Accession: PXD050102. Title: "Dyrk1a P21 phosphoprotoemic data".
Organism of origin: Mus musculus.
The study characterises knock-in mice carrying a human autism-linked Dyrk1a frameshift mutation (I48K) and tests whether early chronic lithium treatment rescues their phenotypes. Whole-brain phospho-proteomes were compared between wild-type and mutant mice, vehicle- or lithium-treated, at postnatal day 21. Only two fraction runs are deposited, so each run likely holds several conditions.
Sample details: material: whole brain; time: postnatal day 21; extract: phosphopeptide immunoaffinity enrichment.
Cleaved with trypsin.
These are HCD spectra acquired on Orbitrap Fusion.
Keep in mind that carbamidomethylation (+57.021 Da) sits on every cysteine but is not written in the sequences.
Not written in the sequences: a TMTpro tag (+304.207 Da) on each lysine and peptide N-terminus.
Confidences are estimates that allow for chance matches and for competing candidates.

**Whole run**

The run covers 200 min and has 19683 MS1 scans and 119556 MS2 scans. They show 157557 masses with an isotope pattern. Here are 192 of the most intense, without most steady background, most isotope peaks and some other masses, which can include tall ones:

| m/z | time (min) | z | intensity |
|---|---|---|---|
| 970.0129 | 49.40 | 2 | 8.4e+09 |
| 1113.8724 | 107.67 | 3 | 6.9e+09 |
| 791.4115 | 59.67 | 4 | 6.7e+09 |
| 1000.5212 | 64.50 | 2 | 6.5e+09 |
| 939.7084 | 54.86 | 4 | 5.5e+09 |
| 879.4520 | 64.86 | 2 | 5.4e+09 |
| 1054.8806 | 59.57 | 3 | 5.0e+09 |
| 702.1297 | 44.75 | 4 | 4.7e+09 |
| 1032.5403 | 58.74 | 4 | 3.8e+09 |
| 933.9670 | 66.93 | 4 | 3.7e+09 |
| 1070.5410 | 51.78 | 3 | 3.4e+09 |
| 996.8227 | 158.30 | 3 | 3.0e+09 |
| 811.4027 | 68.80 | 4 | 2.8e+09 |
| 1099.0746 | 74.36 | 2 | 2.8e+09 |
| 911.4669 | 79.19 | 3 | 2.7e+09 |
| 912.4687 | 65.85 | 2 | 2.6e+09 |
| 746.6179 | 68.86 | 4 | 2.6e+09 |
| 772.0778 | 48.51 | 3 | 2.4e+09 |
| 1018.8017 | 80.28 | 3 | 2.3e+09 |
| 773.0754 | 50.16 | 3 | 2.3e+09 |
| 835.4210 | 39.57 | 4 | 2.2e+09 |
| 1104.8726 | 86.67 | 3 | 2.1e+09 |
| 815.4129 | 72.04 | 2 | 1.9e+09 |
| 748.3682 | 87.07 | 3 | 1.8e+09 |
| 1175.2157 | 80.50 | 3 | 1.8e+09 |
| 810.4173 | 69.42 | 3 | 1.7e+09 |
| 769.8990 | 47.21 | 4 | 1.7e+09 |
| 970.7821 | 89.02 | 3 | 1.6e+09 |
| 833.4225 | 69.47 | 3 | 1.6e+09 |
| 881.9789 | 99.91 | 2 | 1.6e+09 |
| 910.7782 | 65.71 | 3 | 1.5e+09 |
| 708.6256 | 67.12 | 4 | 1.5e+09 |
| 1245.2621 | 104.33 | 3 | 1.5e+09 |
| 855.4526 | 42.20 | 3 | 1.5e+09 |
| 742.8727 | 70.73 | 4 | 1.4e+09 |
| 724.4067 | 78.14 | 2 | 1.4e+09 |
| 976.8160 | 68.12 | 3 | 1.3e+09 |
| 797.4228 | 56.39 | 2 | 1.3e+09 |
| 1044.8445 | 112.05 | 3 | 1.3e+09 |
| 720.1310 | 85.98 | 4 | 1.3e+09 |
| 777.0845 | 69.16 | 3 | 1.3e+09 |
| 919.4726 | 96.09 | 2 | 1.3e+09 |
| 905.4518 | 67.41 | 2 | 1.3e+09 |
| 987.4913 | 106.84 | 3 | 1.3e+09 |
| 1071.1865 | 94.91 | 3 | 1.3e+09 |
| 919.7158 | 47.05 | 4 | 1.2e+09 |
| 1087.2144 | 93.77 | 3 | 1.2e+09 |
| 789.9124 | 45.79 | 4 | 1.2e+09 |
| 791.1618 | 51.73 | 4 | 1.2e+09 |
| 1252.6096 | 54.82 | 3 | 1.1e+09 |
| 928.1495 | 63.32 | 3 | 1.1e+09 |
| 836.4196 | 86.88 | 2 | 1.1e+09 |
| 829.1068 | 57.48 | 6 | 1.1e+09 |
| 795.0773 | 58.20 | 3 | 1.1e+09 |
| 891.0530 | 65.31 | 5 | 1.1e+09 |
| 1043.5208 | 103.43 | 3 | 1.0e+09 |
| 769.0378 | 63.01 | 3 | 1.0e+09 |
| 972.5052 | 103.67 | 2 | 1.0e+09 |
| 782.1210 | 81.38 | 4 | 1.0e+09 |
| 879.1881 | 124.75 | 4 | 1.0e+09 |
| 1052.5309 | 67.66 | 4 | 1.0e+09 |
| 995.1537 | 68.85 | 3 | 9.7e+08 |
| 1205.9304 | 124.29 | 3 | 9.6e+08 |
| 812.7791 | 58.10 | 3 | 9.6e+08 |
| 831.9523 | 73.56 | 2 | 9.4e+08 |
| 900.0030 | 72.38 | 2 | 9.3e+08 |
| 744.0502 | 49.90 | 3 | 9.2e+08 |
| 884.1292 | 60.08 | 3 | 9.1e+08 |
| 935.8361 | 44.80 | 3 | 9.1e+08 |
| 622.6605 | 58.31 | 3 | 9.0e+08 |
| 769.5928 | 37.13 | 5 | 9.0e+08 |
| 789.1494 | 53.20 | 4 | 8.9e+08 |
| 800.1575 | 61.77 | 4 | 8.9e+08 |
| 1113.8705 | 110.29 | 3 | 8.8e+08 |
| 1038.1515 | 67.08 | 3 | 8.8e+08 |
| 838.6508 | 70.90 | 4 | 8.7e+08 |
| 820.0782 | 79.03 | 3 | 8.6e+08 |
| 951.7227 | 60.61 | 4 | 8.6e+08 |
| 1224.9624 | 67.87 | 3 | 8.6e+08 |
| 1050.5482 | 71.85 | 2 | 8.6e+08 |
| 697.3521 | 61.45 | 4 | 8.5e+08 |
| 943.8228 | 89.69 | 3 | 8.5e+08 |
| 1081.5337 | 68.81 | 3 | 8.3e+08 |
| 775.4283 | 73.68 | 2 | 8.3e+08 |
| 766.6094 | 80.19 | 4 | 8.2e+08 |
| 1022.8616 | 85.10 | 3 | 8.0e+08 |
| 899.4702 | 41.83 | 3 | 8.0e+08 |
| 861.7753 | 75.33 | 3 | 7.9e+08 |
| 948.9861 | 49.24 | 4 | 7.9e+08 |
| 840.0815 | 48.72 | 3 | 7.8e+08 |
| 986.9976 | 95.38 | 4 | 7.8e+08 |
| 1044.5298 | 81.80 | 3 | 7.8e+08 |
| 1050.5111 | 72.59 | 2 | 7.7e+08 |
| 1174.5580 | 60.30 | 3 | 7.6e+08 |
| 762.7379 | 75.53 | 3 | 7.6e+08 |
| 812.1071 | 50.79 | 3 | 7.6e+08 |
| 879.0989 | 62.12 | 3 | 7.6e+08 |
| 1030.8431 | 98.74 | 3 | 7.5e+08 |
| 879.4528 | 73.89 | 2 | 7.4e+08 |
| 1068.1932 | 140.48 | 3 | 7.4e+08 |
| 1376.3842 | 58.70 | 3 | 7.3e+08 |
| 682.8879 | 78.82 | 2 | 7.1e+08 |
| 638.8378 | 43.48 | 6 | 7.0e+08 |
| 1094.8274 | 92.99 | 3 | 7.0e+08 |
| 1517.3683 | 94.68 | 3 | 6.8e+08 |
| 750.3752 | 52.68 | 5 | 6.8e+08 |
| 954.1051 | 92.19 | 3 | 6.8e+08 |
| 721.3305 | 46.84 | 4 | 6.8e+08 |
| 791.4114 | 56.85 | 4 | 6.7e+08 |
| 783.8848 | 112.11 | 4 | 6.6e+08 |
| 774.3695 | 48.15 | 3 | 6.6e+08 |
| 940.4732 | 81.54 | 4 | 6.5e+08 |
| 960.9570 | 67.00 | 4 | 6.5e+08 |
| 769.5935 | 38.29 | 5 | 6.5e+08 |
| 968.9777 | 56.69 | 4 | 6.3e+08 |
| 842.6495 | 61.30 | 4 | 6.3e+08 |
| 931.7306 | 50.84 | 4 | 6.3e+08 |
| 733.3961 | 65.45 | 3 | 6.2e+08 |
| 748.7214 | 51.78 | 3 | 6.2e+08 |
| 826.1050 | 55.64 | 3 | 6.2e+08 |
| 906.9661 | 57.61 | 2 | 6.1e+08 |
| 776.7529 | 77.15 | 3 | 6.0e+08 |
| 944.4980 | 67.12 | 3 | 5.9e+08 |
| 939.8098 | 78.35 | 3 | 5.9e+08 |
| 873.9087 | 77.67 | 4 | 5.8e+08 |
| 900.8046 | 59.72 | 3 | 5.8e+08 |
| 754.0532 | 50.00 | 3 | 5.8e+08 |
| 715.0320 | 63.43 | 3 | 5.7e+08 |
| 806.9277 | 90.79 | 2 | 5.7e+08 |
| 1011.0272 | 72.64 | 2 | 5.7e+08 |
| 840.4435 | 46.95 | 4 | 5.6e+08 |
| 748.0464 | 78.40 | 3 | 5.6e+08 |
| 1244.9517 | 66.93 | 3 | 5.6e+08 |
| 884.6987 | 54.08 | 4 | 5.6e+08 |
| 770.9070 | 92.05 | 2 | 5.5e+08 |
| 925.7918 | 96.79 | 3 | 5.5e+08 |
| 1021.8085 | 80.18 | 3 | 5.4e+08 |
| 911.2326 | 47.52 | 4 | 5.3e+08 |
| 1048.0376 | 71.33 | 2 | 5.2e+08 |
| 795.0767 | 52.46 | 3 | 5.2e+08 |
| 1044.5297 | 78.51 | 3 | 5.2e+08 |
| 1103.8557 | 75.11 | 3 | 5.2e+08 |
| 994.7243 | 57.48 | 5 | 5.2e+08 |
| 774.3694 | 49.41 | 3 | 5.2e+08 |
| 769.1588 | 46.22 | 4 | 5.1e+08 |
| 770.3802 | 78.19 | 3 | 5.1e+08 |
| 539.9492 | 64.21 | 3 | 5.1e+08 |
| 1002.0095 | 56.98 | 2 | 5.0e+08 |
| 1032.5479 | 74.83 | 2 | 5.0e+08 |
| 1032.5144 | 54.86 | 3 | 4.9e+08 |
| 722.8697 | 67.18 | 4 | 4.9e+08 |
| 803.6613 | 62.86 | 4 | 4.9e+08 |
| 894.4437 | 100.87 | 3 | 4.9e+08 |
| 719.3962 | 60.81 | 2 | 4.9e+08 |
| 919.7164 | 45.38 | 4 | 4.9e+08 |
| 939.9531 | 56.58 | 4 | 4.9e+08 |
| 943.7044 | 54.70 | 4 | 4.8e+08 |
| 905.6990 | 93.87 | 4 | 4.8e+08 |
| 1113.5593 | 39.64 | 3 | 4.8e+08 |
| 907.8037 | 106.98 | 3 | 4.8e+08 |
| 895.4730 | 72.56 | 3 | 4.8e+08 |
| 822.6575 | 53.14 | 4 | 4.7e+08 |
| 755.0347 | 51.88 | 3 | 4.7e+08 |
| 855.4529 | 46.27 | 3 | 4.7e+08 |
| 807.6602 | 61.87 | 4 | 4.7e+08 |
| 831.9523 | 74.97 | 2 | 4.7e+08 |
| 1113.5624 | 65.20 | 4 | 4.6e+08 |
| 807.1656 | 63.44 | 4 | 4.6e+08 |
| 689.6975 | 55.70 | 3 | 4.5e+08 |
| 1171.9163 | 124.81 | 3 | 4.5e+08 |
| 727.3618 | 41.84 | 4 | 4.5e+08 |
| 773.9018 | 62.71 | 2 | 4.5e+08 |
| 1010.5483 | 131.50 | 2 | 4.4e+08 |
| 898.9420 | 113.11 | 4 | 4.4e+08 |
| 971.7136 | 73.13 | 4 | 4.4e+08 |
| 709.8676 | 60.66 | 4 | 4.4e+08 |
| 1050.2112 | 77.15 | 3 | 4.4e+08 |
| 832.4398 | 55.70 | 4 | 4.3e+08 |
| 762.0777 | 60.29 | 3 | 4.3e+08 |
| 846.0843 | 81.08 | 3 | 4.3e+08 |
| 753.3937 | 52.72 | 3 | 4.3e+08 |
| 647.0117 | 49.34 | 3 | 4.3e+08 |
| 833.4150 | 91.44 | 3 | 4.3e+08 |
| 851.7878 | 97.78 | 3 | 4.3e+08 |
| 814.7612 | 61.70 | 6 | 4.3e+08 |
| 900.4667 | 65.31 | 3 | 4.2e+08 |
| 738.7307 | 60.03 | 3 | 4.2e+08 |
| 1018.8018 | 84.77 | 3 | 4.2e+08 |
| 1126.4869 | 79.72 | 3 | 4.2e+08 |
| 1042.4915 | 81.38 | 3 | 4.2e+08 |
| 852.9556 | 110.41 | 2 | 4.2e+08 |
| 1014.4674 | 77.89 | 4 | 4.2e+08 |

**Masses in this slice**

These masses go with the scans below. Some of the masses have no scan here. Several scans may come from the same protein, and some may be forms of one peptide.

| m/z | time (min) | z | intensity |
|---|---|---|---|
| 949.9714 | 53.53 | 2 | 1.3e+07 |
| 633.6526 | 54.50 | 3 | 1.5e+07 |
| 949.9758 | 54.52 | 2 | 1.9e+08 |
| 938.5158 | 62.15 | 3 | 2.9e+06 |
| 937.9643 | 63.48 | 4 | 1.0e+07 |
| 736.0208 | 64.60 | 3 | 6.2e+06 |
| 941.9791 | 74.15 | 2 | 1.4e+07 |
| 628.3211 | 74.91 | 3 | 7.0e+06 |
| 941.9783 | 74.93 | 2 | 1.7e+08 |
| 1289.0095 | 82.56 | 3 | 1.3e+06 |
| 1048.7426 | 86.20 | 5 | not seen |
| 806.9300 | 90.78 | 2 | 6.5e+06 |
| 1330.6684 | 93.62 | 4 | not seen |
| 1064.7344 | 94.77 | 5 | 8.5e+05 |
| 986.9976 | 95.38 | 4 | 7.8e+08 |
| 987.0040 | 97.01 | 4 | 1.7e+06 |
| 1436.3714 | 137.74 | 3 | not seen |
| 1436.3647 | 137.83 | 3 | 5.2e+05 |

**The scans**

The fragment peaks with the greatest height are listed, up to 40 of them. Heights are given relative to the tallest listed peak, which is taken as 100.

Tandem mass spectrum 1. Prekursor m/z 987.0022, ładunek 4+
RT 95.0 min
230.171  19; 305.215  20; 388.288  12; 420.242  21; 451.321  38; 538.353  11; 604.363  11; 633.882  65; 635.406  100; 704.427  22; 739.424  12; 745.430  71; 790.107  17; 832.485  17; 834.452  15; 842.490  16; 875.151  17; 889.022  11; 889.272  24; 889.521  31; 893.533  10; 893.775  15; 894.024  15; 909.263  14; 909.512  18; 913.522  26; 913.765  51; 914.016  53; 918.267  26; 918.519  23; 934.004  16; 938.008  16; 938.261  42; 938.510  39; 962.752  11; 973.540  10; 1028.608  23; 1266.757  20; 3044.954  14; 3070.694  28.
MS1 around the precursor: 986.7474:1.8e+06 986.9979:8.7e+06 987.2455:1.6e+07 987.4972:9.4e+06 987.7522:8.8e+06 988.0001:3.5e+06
Peptide call: DIATEKPGS(+79.97)PVKST(+79.97)PAS(+79.97)PVQS(+79.97)PSK, probability 55% or DIATEKPGS(+79.97)PVKS(+79.97)TPAS(+79.97)PVQS(+79.97)PSK, probability 25% or DIATEKPGS(+79.97)PVKS(+79.97)T(+79.97)PASPVQS(+79.97)PSK, probability 15%
Protein: Beta-adducin (Add2, Q9QYB8)
Peaks accounted for under the best match:
mz,ion
305.215,cleaved tag
420.242,b1
451.321,y1
538.353,y2
604.363,b3
633.882,b6^2
635.406,y3
704.427,y4-H3PO4
739.424,b12^3
745.430,b9-H3PO4^2
832.485,y5-H3PO4
834.452,b5
1028.608,y7-H3PO4
1266.757,b6

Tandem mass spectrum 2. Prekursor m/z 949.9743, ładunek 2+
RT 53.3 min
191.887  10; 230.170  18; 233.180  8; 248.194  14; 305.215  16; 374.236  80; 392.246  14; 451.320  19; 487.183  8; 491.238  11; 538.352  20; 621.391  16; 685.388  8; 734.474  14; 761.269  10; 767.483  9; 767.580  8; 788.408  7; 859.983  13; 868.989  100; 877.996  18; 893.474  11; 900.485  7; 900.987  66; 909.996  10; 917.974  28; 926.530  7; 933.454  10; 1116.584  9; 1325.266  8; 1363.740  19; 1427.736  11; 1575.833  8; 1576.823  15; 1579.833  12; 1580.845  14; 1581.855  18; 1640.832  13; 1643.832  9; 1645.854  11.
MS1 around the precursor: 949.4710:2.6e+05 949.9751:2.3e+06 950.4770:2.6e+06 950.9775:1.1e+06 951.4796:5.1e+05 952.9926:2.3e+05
Peptide call: S(+79.97)PSTESQLM(+15.99)SK, probability 90% or SPS(+79.97)TESQLM(+15.99)SK, probability 5%
Protein: Beta-adducin (Add2, Q9QYB8)
Peaks accounted for under the best match:
mz,ion
305.215,cleaved tag
451.320,y1
538.352,y2
621.391,y3-CH4SO
685.388,y3
734.474,y4-CH4SO
788.408,b5-H3PO4
900.987,p-H3PO4^2
917.974,p-CH4SO^2
926.530,y5
1116.584,b8-H3PO4
1363.740,y10-CH4SO
1427.736,y10

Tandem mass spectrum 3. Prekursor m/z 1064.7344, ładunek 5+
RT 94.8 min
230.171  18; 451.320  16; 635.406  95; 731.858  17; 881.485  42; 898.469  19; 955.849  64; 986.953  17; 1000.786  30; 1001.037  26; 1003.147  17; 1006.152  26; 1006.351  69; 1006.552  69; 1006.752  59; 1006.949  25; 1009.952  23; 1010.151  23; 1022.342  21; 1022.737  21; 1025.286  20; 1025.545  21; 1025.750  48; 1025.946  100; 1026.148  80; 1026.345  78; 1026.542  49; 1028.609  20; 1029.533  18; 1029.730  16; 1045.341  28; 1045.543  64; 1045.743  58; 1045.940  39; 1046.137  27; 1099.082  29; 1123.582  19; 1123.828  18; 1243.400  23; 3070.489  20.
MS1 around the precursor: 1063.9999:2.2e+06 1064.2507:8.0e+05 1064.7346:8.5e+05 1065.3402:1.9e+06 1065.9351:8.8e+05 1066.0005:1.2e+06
Peptide call: LEQEQEGEKDIATEKPGS(+79.97)PVKST(+79.97)PAS(+79.97)PVQS(+79.97)PSK, probability 15% or LEQEQEGEKDIATEKPGS(+79.97)PVKS(+79.97)TPAS(+79.97)PVQS(+79.97)PSK, probability 5% or LEQEQEGEKDIATEKPGSPVKS(+79.97)T(+79.97)PAS(+79.97)PVQS(+79.97)PSK, probability 5% or other, probability 75%
Protein: Beta-adducin (Add2, Q9QYB8), if the peptide is right
Peaks accounted for under the best match:
mz,ion
451.320,y1
635.406,y3
1028.609,y7-H3PO4
1029.533,y6

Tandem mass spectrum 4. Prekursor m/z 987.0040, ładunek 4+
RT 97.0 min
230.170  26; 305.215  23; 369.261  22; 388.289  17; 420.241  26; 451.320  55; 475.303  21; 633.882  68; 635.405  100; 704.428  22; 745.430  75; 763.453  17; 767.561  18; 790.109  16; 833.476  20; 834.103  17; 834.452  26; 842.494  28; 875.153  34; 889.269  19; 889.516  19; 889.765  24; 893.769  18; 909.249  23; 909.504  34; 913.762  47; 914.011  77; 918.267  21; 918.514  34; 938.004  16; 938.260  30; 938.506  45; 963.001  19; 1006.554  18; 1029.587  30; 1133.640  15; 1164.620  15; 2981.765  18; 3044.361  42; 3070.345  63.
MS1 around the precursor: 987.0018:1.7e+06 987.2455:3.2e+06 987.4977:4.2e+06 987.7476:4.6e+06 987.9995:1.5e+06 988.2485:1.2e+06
Peptide call: DIATEKPGS(+79.97)PVKST(+79.97)PAS(+79.97)PVQS(+79.97)PSK, probability 50% or DIATEKPGS(+79.97)PVKS(+79.97)TPAS(+79.97)PVQS(+79.97)PSK, probability 25% or DIATEKPGS(+79.97)PVKS(+79.97)T(+79.97)PASPVQS(+79.97)PSK, probability 10% or other, probability 15%
Protein: Beta-adducin (Add2, Q9QYB8)
Peaks accounted for under the best match:
mz,ion
305.215,cleaved tag
420.241,b1
451.320,y1
633.882,b6^2
635.405,y3
704.428,y4-H3PO4
745.430,b9-H3PO4^2
834.452,b5

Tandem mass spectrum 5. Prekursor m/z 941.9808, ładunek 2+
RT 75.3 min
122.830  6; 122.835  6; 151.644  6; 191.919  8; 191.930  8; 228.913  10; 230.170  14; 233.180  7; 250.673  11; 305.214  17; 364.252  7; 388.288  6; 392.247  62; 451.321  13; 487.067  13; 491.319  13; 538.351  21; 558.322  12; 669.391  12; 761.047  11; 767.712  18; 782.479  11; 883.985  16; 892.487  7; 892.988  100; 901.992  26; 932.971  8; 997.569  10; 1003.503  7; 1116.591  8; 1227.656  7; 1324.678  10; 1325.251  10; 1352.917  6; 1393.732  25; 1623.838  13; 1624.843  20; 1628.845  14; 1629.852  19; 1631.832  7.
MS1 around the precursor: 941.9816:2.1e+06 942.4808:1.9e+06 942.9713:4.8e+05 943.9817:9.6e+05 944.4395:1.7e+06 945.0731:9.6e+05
Compared with scan 2, this peptide measures about 15.99 Da lighter. The peaks in common include that scan's y1 and y2. Shifted by that mass: that scan's y3 to 669.391.
Peptide call: SPS(+79.97)TESQLMSK, probability 95%
Protein: Beta-adducin (Add2, Q9QYB8)
Peaks accounted for:
mz,ion
305.214,cleaved tag
364.252,a1
392.247,b1
451.321,y1
538.351,y2
558.322,b3-H3PO4
669.391,y3
782.479,y4
892.988,p-H3PO4^2
932.971,p-H2O^2
997.569,y6
1003.503,b7-H3PO4
1116.591,b8-H3PO4
1227.656,y8
1393.732,y10-H3PO4

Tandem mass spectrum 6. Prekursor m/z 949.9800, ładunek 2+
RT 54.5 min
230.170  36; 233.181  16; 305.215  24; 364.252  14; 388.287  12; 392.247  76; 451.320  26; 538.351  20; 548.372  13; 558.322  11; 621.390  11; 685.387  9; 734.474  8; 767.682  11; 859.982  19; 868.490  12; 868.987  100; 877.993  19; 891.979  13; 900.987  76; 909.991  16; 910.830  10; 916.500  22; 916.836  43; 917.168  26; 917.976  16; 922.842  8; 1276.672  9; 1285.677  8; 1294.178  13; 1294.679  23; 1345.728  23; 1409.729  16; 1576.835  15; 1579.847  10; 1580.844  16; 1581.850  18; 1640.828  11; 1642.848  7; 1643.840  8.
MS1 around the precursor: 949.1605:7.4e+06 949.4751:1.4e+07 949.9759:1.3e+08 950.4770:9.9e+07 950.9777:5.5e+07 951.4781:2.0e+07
The same precursor as scan 2. A modification may sit on another residue here, which would move the fragments between the two sites. Shared peaks include scan 2's y1, y2 and y3.
Peptide call: SPS(+79.97)TESQLM(+15.99)SK, probability 60% or SPST(+79.97)ESQLM(+15.99)SK, probability 20% or SPSTES(+79.97)QLM(+15.99)SK, probability 15%
Protein: Beta-adducin (Add2, Q9QYB8)
Peaks accounted for under the best match:
mz,ion
305.215,cleaved tag
364.252,a1
392.247,b1
451.320,y1
538.351,y2
558.322,b3-H3PO4
621.390,y3-CH4SO
685.387,y3
734.474,y4-CH4SO
900.987,p-H3PO4^2
917.976,p-CH4SO^2
1409.729,y10-H3PO4

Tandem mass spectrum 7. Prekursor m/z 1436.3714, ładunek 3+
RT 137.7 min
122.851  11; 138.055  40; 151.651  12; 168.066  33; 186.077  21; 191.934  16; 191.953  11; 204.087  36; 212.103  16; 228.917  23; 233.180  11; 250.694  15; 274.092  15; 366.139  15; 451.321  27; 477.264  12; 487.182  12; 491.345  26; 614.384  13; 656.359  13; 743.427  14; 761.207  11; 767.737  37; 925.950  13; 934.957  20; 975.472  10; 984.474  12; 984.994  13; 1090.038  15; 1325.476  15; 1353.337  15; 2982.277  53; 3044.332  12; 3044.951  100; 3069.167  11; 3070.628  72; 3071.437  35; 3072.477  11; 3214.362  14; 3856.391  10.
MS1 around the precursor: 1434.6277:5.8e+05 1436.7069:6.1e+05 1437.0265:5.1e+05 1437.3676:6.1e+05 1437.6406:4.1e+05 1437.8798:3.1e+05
Peptide call: GDADTKDES(+79.97)EETVPNPFSQLTDQELEEYK, probability 55% or GDADTKDESEET(+79.97)VPNPFSQLTDQELEEYK, probability 30% or other, probability 15%
Protein: Beta-adducin (Add2, Q9QYB8)
Peaks accounted for under the best match:
mz,ion
451.321,y1
477.264,b2
614.384,y2
656.359,b7^2
743.427,y3
934.957,b12-H3PO4^2
1090.038,b15-H3PO4^2

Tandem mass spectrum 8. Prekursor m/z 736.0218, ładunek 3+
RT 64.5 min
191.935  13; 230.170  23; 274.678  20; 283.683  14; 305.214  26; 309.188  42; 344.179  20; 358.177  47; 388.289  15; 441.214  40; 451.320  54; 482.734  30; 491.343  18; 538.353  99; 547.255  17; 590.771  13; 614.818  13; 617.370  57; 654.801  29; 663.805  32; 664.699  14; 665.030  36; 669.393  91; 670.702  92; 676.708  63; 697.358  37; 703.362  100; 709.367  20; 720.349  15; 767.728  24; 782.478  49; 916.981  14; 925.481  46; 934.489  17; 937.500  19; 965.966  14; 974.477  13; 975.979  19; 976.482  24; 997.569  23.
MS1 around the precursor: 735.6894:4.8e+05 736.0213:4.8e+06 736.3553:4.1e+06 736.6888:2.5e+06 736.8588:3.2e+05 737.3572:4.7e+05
Relative to scan 5, the neutral mass is about 323.10 Da heavier. Shared peaks include that scan's y1, y2, y3, y4 and y6.
Peptide call: SRS(+79.97)PS(+79.97)TESQLMSK, probability 95%
Protein: Beta-adducin (Add2, Q9QYB8)
Peaks accounted for:
mz,ion
274.678,b2^2
305.214,cleaved tag
309.188,b3-H3PO4^2
358.177,b3^2
441.214,b5-H3PO4^2
451.320,y1
538.353,y2
617.370,b3-H3PO4
663.805,b9-H3PO4^2
669.393,y3
703.362,p-H3PO4^3
720.349,b10-H3PO4^2
782.478,y4
997.569,y6

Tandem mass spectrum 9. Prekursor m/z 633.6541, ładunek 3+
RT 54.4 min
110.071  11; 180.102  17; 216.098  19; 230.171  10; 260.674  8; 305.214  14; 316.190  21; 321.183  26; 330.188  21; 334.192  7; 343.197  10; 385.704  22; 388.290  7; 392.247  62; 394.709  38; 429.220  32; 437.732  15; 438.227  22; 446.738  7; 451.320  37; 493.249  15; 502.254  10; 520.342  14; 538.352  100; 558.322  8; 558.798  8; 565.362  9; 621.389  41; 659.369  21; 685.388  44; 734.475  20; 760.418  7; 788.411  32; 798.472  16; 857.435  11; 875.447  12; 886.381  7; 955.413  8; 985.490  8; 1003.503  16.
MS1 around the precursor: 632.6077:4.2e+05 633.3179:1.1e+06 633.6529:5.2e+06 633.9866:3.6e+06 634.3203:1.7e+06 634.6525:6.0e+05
Same neutral mass as scan 2, in a different charge state. A modification may sit on another residue here, which would move the fragments between the two sites. Shared peaks include that scan's y1, y2 and y3.
Peptide call: SPS(+79.97)TESQLM(+15.99)SK, probability 70% or SPST(+79.97)ESQLM(+15.99)SK, probability 20%
Protein: Beta-adducin (Add2, Q9QYB8)
Peaks accounted for under the best match:
mz,ion
216.098,internal-SQ
260.674,y2-H2O^2
305.214,cleaved tag
334.192,y3-H2O^2
343.197,y3^2
392.247,b1
451.320,y1
520.342,y2-H2O
538.352,y2
558.322,b3-H3PO4
621.389,y3-CH4SO
659.369,b4-H3PO4
685.388,y3
734.475,y4-CH4SO
788.411,b5-H3PO4
798.472,y4
875.447,b6-H3PO4
886.381,b5
955.413,b6-H2O
1003.503,b7-H3PO4

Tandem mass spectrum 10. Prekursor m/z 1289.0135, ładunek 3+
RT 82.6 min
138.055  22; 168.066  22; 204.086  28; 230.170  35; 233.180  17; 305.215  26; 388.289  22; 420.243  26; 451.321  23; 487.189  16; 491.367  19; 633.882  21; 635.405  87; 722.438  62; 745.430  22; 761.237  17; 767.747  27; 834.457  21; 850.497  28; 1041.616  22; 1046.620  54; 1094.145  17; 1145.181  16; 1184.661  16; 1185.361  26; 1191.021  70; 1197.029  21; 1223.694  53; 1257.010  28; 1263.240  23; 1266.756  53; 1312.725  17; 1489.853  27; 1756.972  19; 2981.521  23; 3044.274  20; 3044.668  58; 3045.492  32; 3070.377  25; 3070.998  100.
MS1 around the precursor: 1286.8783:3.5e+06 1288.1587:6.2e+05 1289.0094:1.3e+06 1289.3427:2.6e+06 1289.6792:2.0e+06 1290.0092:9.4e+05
Peptide call: DIATEKPGS(+79.97)PVKST(+79.97)PAS(+79.97)PVQSPSK, probability 50% or DIATEKPGS(+79.97)PVKS(+79.97)TPAS(+79.97)PVQSPSK, probability 30% or DIATEKPGS(+79.97)PVKS(+79.97)T(+79.97)PASPVQSPSK, probability 10%
Protein: Beta-adducin (Add2, Q9QYB8)
Peaks accounted for under the best match:
mz,ion
305.215,cleaved tag
420.243,b1
451.321,y1
633.882,b6^2
635.405,y3
722.438,y4
745.430,b9-H3PO4^2
834.457,b5
850.497,y5
1046.620,y7
1266.756,b6
1489.853,b9-H3PO4

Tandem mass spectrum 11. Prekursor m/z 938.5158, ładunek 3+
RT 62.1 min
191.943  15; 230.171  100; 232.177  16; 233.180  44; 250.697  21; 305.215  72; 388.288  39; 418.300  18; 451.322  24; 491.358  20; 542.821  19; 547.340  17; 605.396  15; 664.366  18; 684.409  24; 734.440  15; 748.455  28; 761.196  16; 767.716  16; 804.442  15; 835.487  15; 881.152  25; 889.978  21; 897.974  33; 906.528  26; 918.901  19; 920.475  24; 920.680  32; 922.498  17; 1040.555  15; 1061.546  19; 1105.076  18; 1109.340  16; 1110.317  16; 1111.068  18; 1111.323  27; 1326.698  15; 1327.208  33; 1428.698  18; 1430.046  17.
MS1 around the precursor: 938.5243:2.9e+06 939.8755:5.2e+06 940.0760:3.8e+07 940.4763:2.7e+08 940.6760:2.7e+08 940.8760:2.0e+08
Peptide call: LEQEQEGEKDIATEKPG, probability 99%
Protein: Beta-adducin (Add2, Q9QYB8)
Peaks accounted for:
mz,ion
305.215,cleaved tag
418.300,b1
547.340,b2
605.396,y3
734.440,y4
804.442,b4
835.487,y5
897.974,b10^2
906.528,y6
1040.555,b13^2
1061.546,b6
1105.076,b14^2

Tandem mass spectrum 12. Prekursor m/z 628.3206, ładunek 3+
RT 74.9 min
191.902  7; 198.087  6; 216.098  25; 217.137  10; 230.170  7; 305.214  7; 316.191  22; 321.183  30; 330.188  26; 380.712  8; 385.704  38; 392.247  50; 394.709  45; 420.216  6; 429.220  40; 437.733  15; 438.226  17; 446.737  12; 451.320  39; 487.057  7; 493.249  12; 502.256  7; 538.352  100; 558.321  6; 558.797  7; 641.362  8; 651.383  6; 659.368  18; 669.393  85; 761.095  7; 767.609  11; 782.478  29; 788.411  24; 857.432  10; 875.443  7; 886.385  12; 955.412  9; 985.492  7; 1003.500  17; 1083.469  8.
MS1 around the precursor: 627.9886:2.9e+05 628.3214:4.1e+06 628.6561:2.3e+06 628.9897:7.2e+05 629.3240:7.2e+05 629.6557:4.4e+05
The same neutral mass as scan 5, at another charge and at about the same time. Shared peaks include that scan's b1, y1, y2, y3 and y4.
Peptide call: SPS(+79.97)TESQLMSK, probability 70% or SPST(+79.97)ESQLMSK, probability 20% or S(+79.97)PSTESQLMSK, probability 5%
Protein: Beta-adducin (Add2, Q9QYB8)
Peaks accounted for under the best match:
mz,ion
198.087,internal-SQ-H2O
216.098,internal-SQ
305.214,cleaved tag
392.247,b1
451.320,y1
538.352,y2
558.321,b3-H3PO4
651.383,y3-H2O
659.368,b4-H3PO4
669.393,y3
782.478,y4
788.411,b5-H3PO4
875.443,b6-H3PO4
886.385,b5
955.412,b6-H2O
1003.500,b7-H3PO4
1083.469,b7-H2O

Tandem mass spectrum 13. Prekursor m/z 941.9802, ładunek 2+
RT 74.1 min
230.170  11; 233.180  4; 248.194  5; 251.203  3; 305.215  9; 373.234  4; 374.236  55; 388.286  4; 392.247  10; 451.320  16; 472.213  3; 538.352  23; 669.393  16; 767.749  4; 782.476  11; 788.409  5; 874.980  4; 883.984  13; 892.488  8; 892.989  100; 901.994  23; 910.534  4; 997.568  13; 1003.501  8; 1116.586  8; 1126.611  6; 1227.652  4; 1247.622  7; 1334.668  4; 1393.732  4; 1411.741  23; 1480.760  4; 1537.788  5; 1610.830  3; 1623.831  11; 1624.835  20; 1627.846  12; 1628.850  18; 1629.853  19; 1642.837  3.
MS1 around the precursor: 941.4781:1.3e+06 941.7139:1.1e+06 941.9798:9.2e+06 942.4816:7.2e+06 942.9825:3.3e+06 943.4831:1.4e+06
Same precursor as scan 5. A modification may sit on another residue here, which would move the fragments between the two sites. Shared peaks include scan 5's y1, y2, y3, y4, y6 and y8.
Peptide call: S(+79.97)PSTESQLMSK, probability 99%
Protein: Beta-adducin (Add2, Q9QYB8)
Peaks accounted for:
mz,ion
305.215,cleaved tag
451.320,y1
472.213,b1
538.352,y2
669.393,y3
782.476,y4
788.409,b5-H3PO4
892.989,p-H3PO4^2
910.534,y5
997.568,y6
1003.501,b7-H3PO4
1116.586,b8-H3PO4
1126.611,y7
1227.652,y8
1247.622,b9-H3PO4
1334.668,b10-H3PO4
1393.732,y10-H2O
1411.741,y10

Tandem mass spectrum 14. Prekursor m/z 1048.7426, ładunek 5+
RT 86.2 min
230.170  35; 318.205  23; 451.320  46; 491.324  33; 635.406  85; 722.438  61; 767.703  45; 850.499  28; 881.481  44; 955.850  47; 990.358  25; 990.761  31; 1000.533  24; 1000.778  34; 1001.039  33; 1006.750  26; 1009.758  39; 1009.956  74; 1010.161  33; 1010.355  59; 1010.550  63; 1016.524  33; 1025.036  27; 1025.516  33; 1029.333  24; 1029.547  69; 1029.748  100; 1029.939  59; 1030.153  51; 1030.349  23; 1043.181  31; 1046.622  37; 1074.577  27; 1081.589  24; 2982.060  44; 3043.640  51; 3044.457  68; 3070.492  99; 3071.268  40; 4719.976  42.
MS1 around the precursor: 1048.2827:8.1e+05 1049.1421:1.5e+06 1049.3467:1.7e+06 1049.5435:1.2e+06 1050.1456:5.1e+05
Peptide call: LEQEQEGEKDIATEKPGS(+79.97)PVKST(+79.97)PAS(+79.97)PVQSPSK, probability 20% or LEQEQEGEKDIATEKPGS(+79.97)PVKS(+79.97)TPAS(+79.97)PVQSPSK, probability 10% or LEQEQEGEKDIATEKPGSPVKS(+79.97)T(+79.97)PAS(+79.97)PVQSPSK, probability 5% or LEQEQEGEKDIAT(+79.97)EKPGS(+79.97)PVKSTPAS(+79.97)PVQSPSK, probability 5% or other, probability 60%
Protein: Beta-adducin (Add2, Q9QYB8), if the peptide is right
Peaks accounted for under the best match:
mz,ion
318.205,y3^2
451.320,y1
635.406,y3
722.438,y4
850.499,y5
1046.622,y7

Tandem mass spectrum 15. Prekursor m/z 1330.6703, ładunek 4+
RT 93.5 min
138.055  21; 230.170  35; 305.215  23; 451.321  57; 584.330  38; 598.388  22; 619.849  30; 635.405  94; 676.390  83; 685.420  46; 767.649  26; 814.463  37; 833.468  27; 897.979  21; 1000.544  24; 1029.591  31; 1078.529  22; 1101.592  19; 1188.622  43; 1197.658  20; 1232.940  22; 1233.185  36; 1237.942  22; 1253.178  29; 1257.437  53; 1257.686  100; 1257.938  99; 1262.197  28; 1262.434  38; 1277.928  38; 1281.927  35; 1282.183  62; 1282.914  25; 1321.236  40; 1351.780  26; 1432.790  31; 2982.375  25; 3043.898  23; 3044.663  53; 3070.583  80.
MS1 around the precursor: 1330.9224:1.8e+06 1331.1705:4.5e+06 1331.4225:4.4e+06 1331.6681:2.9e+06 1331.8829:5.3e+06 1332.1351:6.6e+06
Peptide call: LEQEQEGEKDIATEKPGS(+79.97)PVKST(+79.97)PAS(+79.97)PVQS(+79.97)PSK, probability 20% or LEQEQEGEKDIATEKPGS(+79.97)PVKS(+79.97)T(+79.97)PAS(+79.97)PVQSPSK, probability 20% or LEQEQEGEKDIATEKPGS(+79.97)PVKS(+79.97)TPAS(+79.97)PVQS(+79.97)PSK, probability 10% or LEQEQEGEKDIATEKPGS(+79.97)PVKS(+79.97)T(+79.97)PASPVQS(+79.97)PSK, probability 10% or other, probability 40%
Protein: Beta-adducin (Add2, Q9QYB8), if the peptide is right
Peaks accounted for under the best match:
mz,ion
305.215,cleaved tag
451.321,y1
635.405,y3
897.979,b10^2
1197.658,b21^3
1321.236,b15^2
1432.790,b18-H3PO4^2

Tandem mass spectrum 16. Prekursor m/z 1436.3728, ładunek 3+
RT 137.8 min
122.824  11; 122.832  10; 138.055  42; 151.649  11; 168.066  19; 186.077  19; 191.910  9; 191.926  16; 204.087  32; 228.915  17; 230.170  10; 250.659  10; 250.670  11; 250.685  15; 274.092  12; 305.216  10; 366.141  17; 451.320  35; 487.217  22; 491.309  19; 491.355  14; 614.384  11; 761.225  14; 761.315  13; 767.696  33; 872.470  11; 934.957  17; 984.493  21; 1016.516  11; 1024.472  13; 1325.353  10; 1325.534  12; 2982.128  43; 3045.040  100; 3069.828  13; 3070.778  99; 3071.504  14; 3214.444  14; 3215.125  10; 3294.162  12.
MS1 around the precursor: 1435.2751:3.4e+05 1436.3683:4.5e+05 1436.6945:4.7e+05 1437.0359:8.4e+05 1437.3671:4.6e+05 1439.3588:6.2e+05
Peptide call: GDADTKDES(+79.97)EETVPNPFSQLTDQELEEYK, probability 25% or GDADTKDESEET(+79.97)VPNPFSQLTDQELEEYK, probability 20% or GDADT(+79.97)KDESEETVPNPFSQLTDQELEEYK, probability 15% or other, probability 40%
Protein: Beta-adducin (Add2, Q9QYB8), if the peptide is right
Peaks accounted for under the best match:
mz,ion
305.216,cleaved tag
451.320,y1
614.384,y2
872.470,y4
934.957,b12-H3PO4^2
984.493,b13-H3PO4^2
1024.472,b13-H2O^2

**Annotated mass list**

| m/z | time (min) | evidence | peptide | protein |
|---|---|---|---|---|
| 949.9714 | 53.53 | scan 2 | S(+79.97)PSTESQLM(+15.99)SK (site uncertain) | Add2 |
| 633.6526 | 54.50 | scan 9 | SPS(+79.97)TESQLM(+15.99)SK (site uncertain) | Add2 |
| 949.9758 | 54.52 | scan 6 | SPS(+79.97)TESQLM(+15.99)SK (site uncertain) | Add2 |
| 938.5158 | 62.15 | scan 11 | LEQEQEGEKDIATEKPG | Add2 |
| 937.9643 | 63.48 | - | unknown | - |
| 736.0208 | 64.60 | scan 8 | SRS(+79.97)PS(+79.97)TESQLMSK | Add2 |
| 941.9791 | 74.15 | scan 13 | S(+79.97)PSTESQLMSK | Add2 |
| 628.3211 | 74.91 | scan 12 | SPS(+79.97)TESQLMSK (site uncertain) | Add2 |
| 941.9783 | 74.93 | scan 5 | SPS(+79.97)TESQLMSK | Add2 |
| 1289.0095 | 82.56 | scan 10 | DIATEKPGS(+79.97)PVKST(+79.97)PAS(+79.97)PVQSPSK (site uncertain) | Add2 |
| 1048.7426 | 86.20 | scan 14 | LEQEQEGEKDIATEKPGS(+79.97)PVKST(+79.97)PAS(+79.97)PVQSPSK (only a guess) | Add2, if the peptide is right |
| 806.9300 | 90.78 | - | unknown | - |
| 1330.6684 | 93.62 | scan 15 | LEQEQEGEKDIATEKPGS(+79.97)PVKST(+79.97)PAS(+79.97)PVQS(+79.97)PSK (only a guess) | Add2, if the peptide is right |
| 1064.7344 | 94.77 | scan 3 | LEQEQEGEKDIATEKPGS(+79.97)PVKST(+79.97)PAS(+79.97)PVQS(+79.97)PSK (only a guess) | Add2, if the peptide is right |
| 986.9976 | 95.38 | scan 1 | DIATEKPGS(+79.97)PVKST(+79.97)PAS(+79.97)PVQS(+79.97)PSK (site uncertain) | Add2 |
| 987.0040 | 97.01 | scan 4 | DIATEKPGS(+79.97)PVKST(+79.97)PAS(+79.97)PVQS(+79.97)PSK (site uncertain) | Add2 |
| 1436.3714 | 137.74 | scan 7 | GDADTKDES(+79.97)EETVPNPFSQLTDQELEEYK (site uncertain) | Add2 |
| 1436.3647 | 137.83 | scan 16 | GDADTKDES(+79.97)EETVPNPFSQLTDQELEEYK (only a guess) | Add2, if the peptide is right |

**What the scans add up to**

- Scans 1, 2, 4, 5, 6, 7, 8, 9, 10, 11, 12 and 13: 5 peptides of Beta-adducin (Add2, Q9QYB8). These scans cover residues 528-569 and 577-609 of its 725 residues. Scans 3, 14, 15 and 16 may belong here too.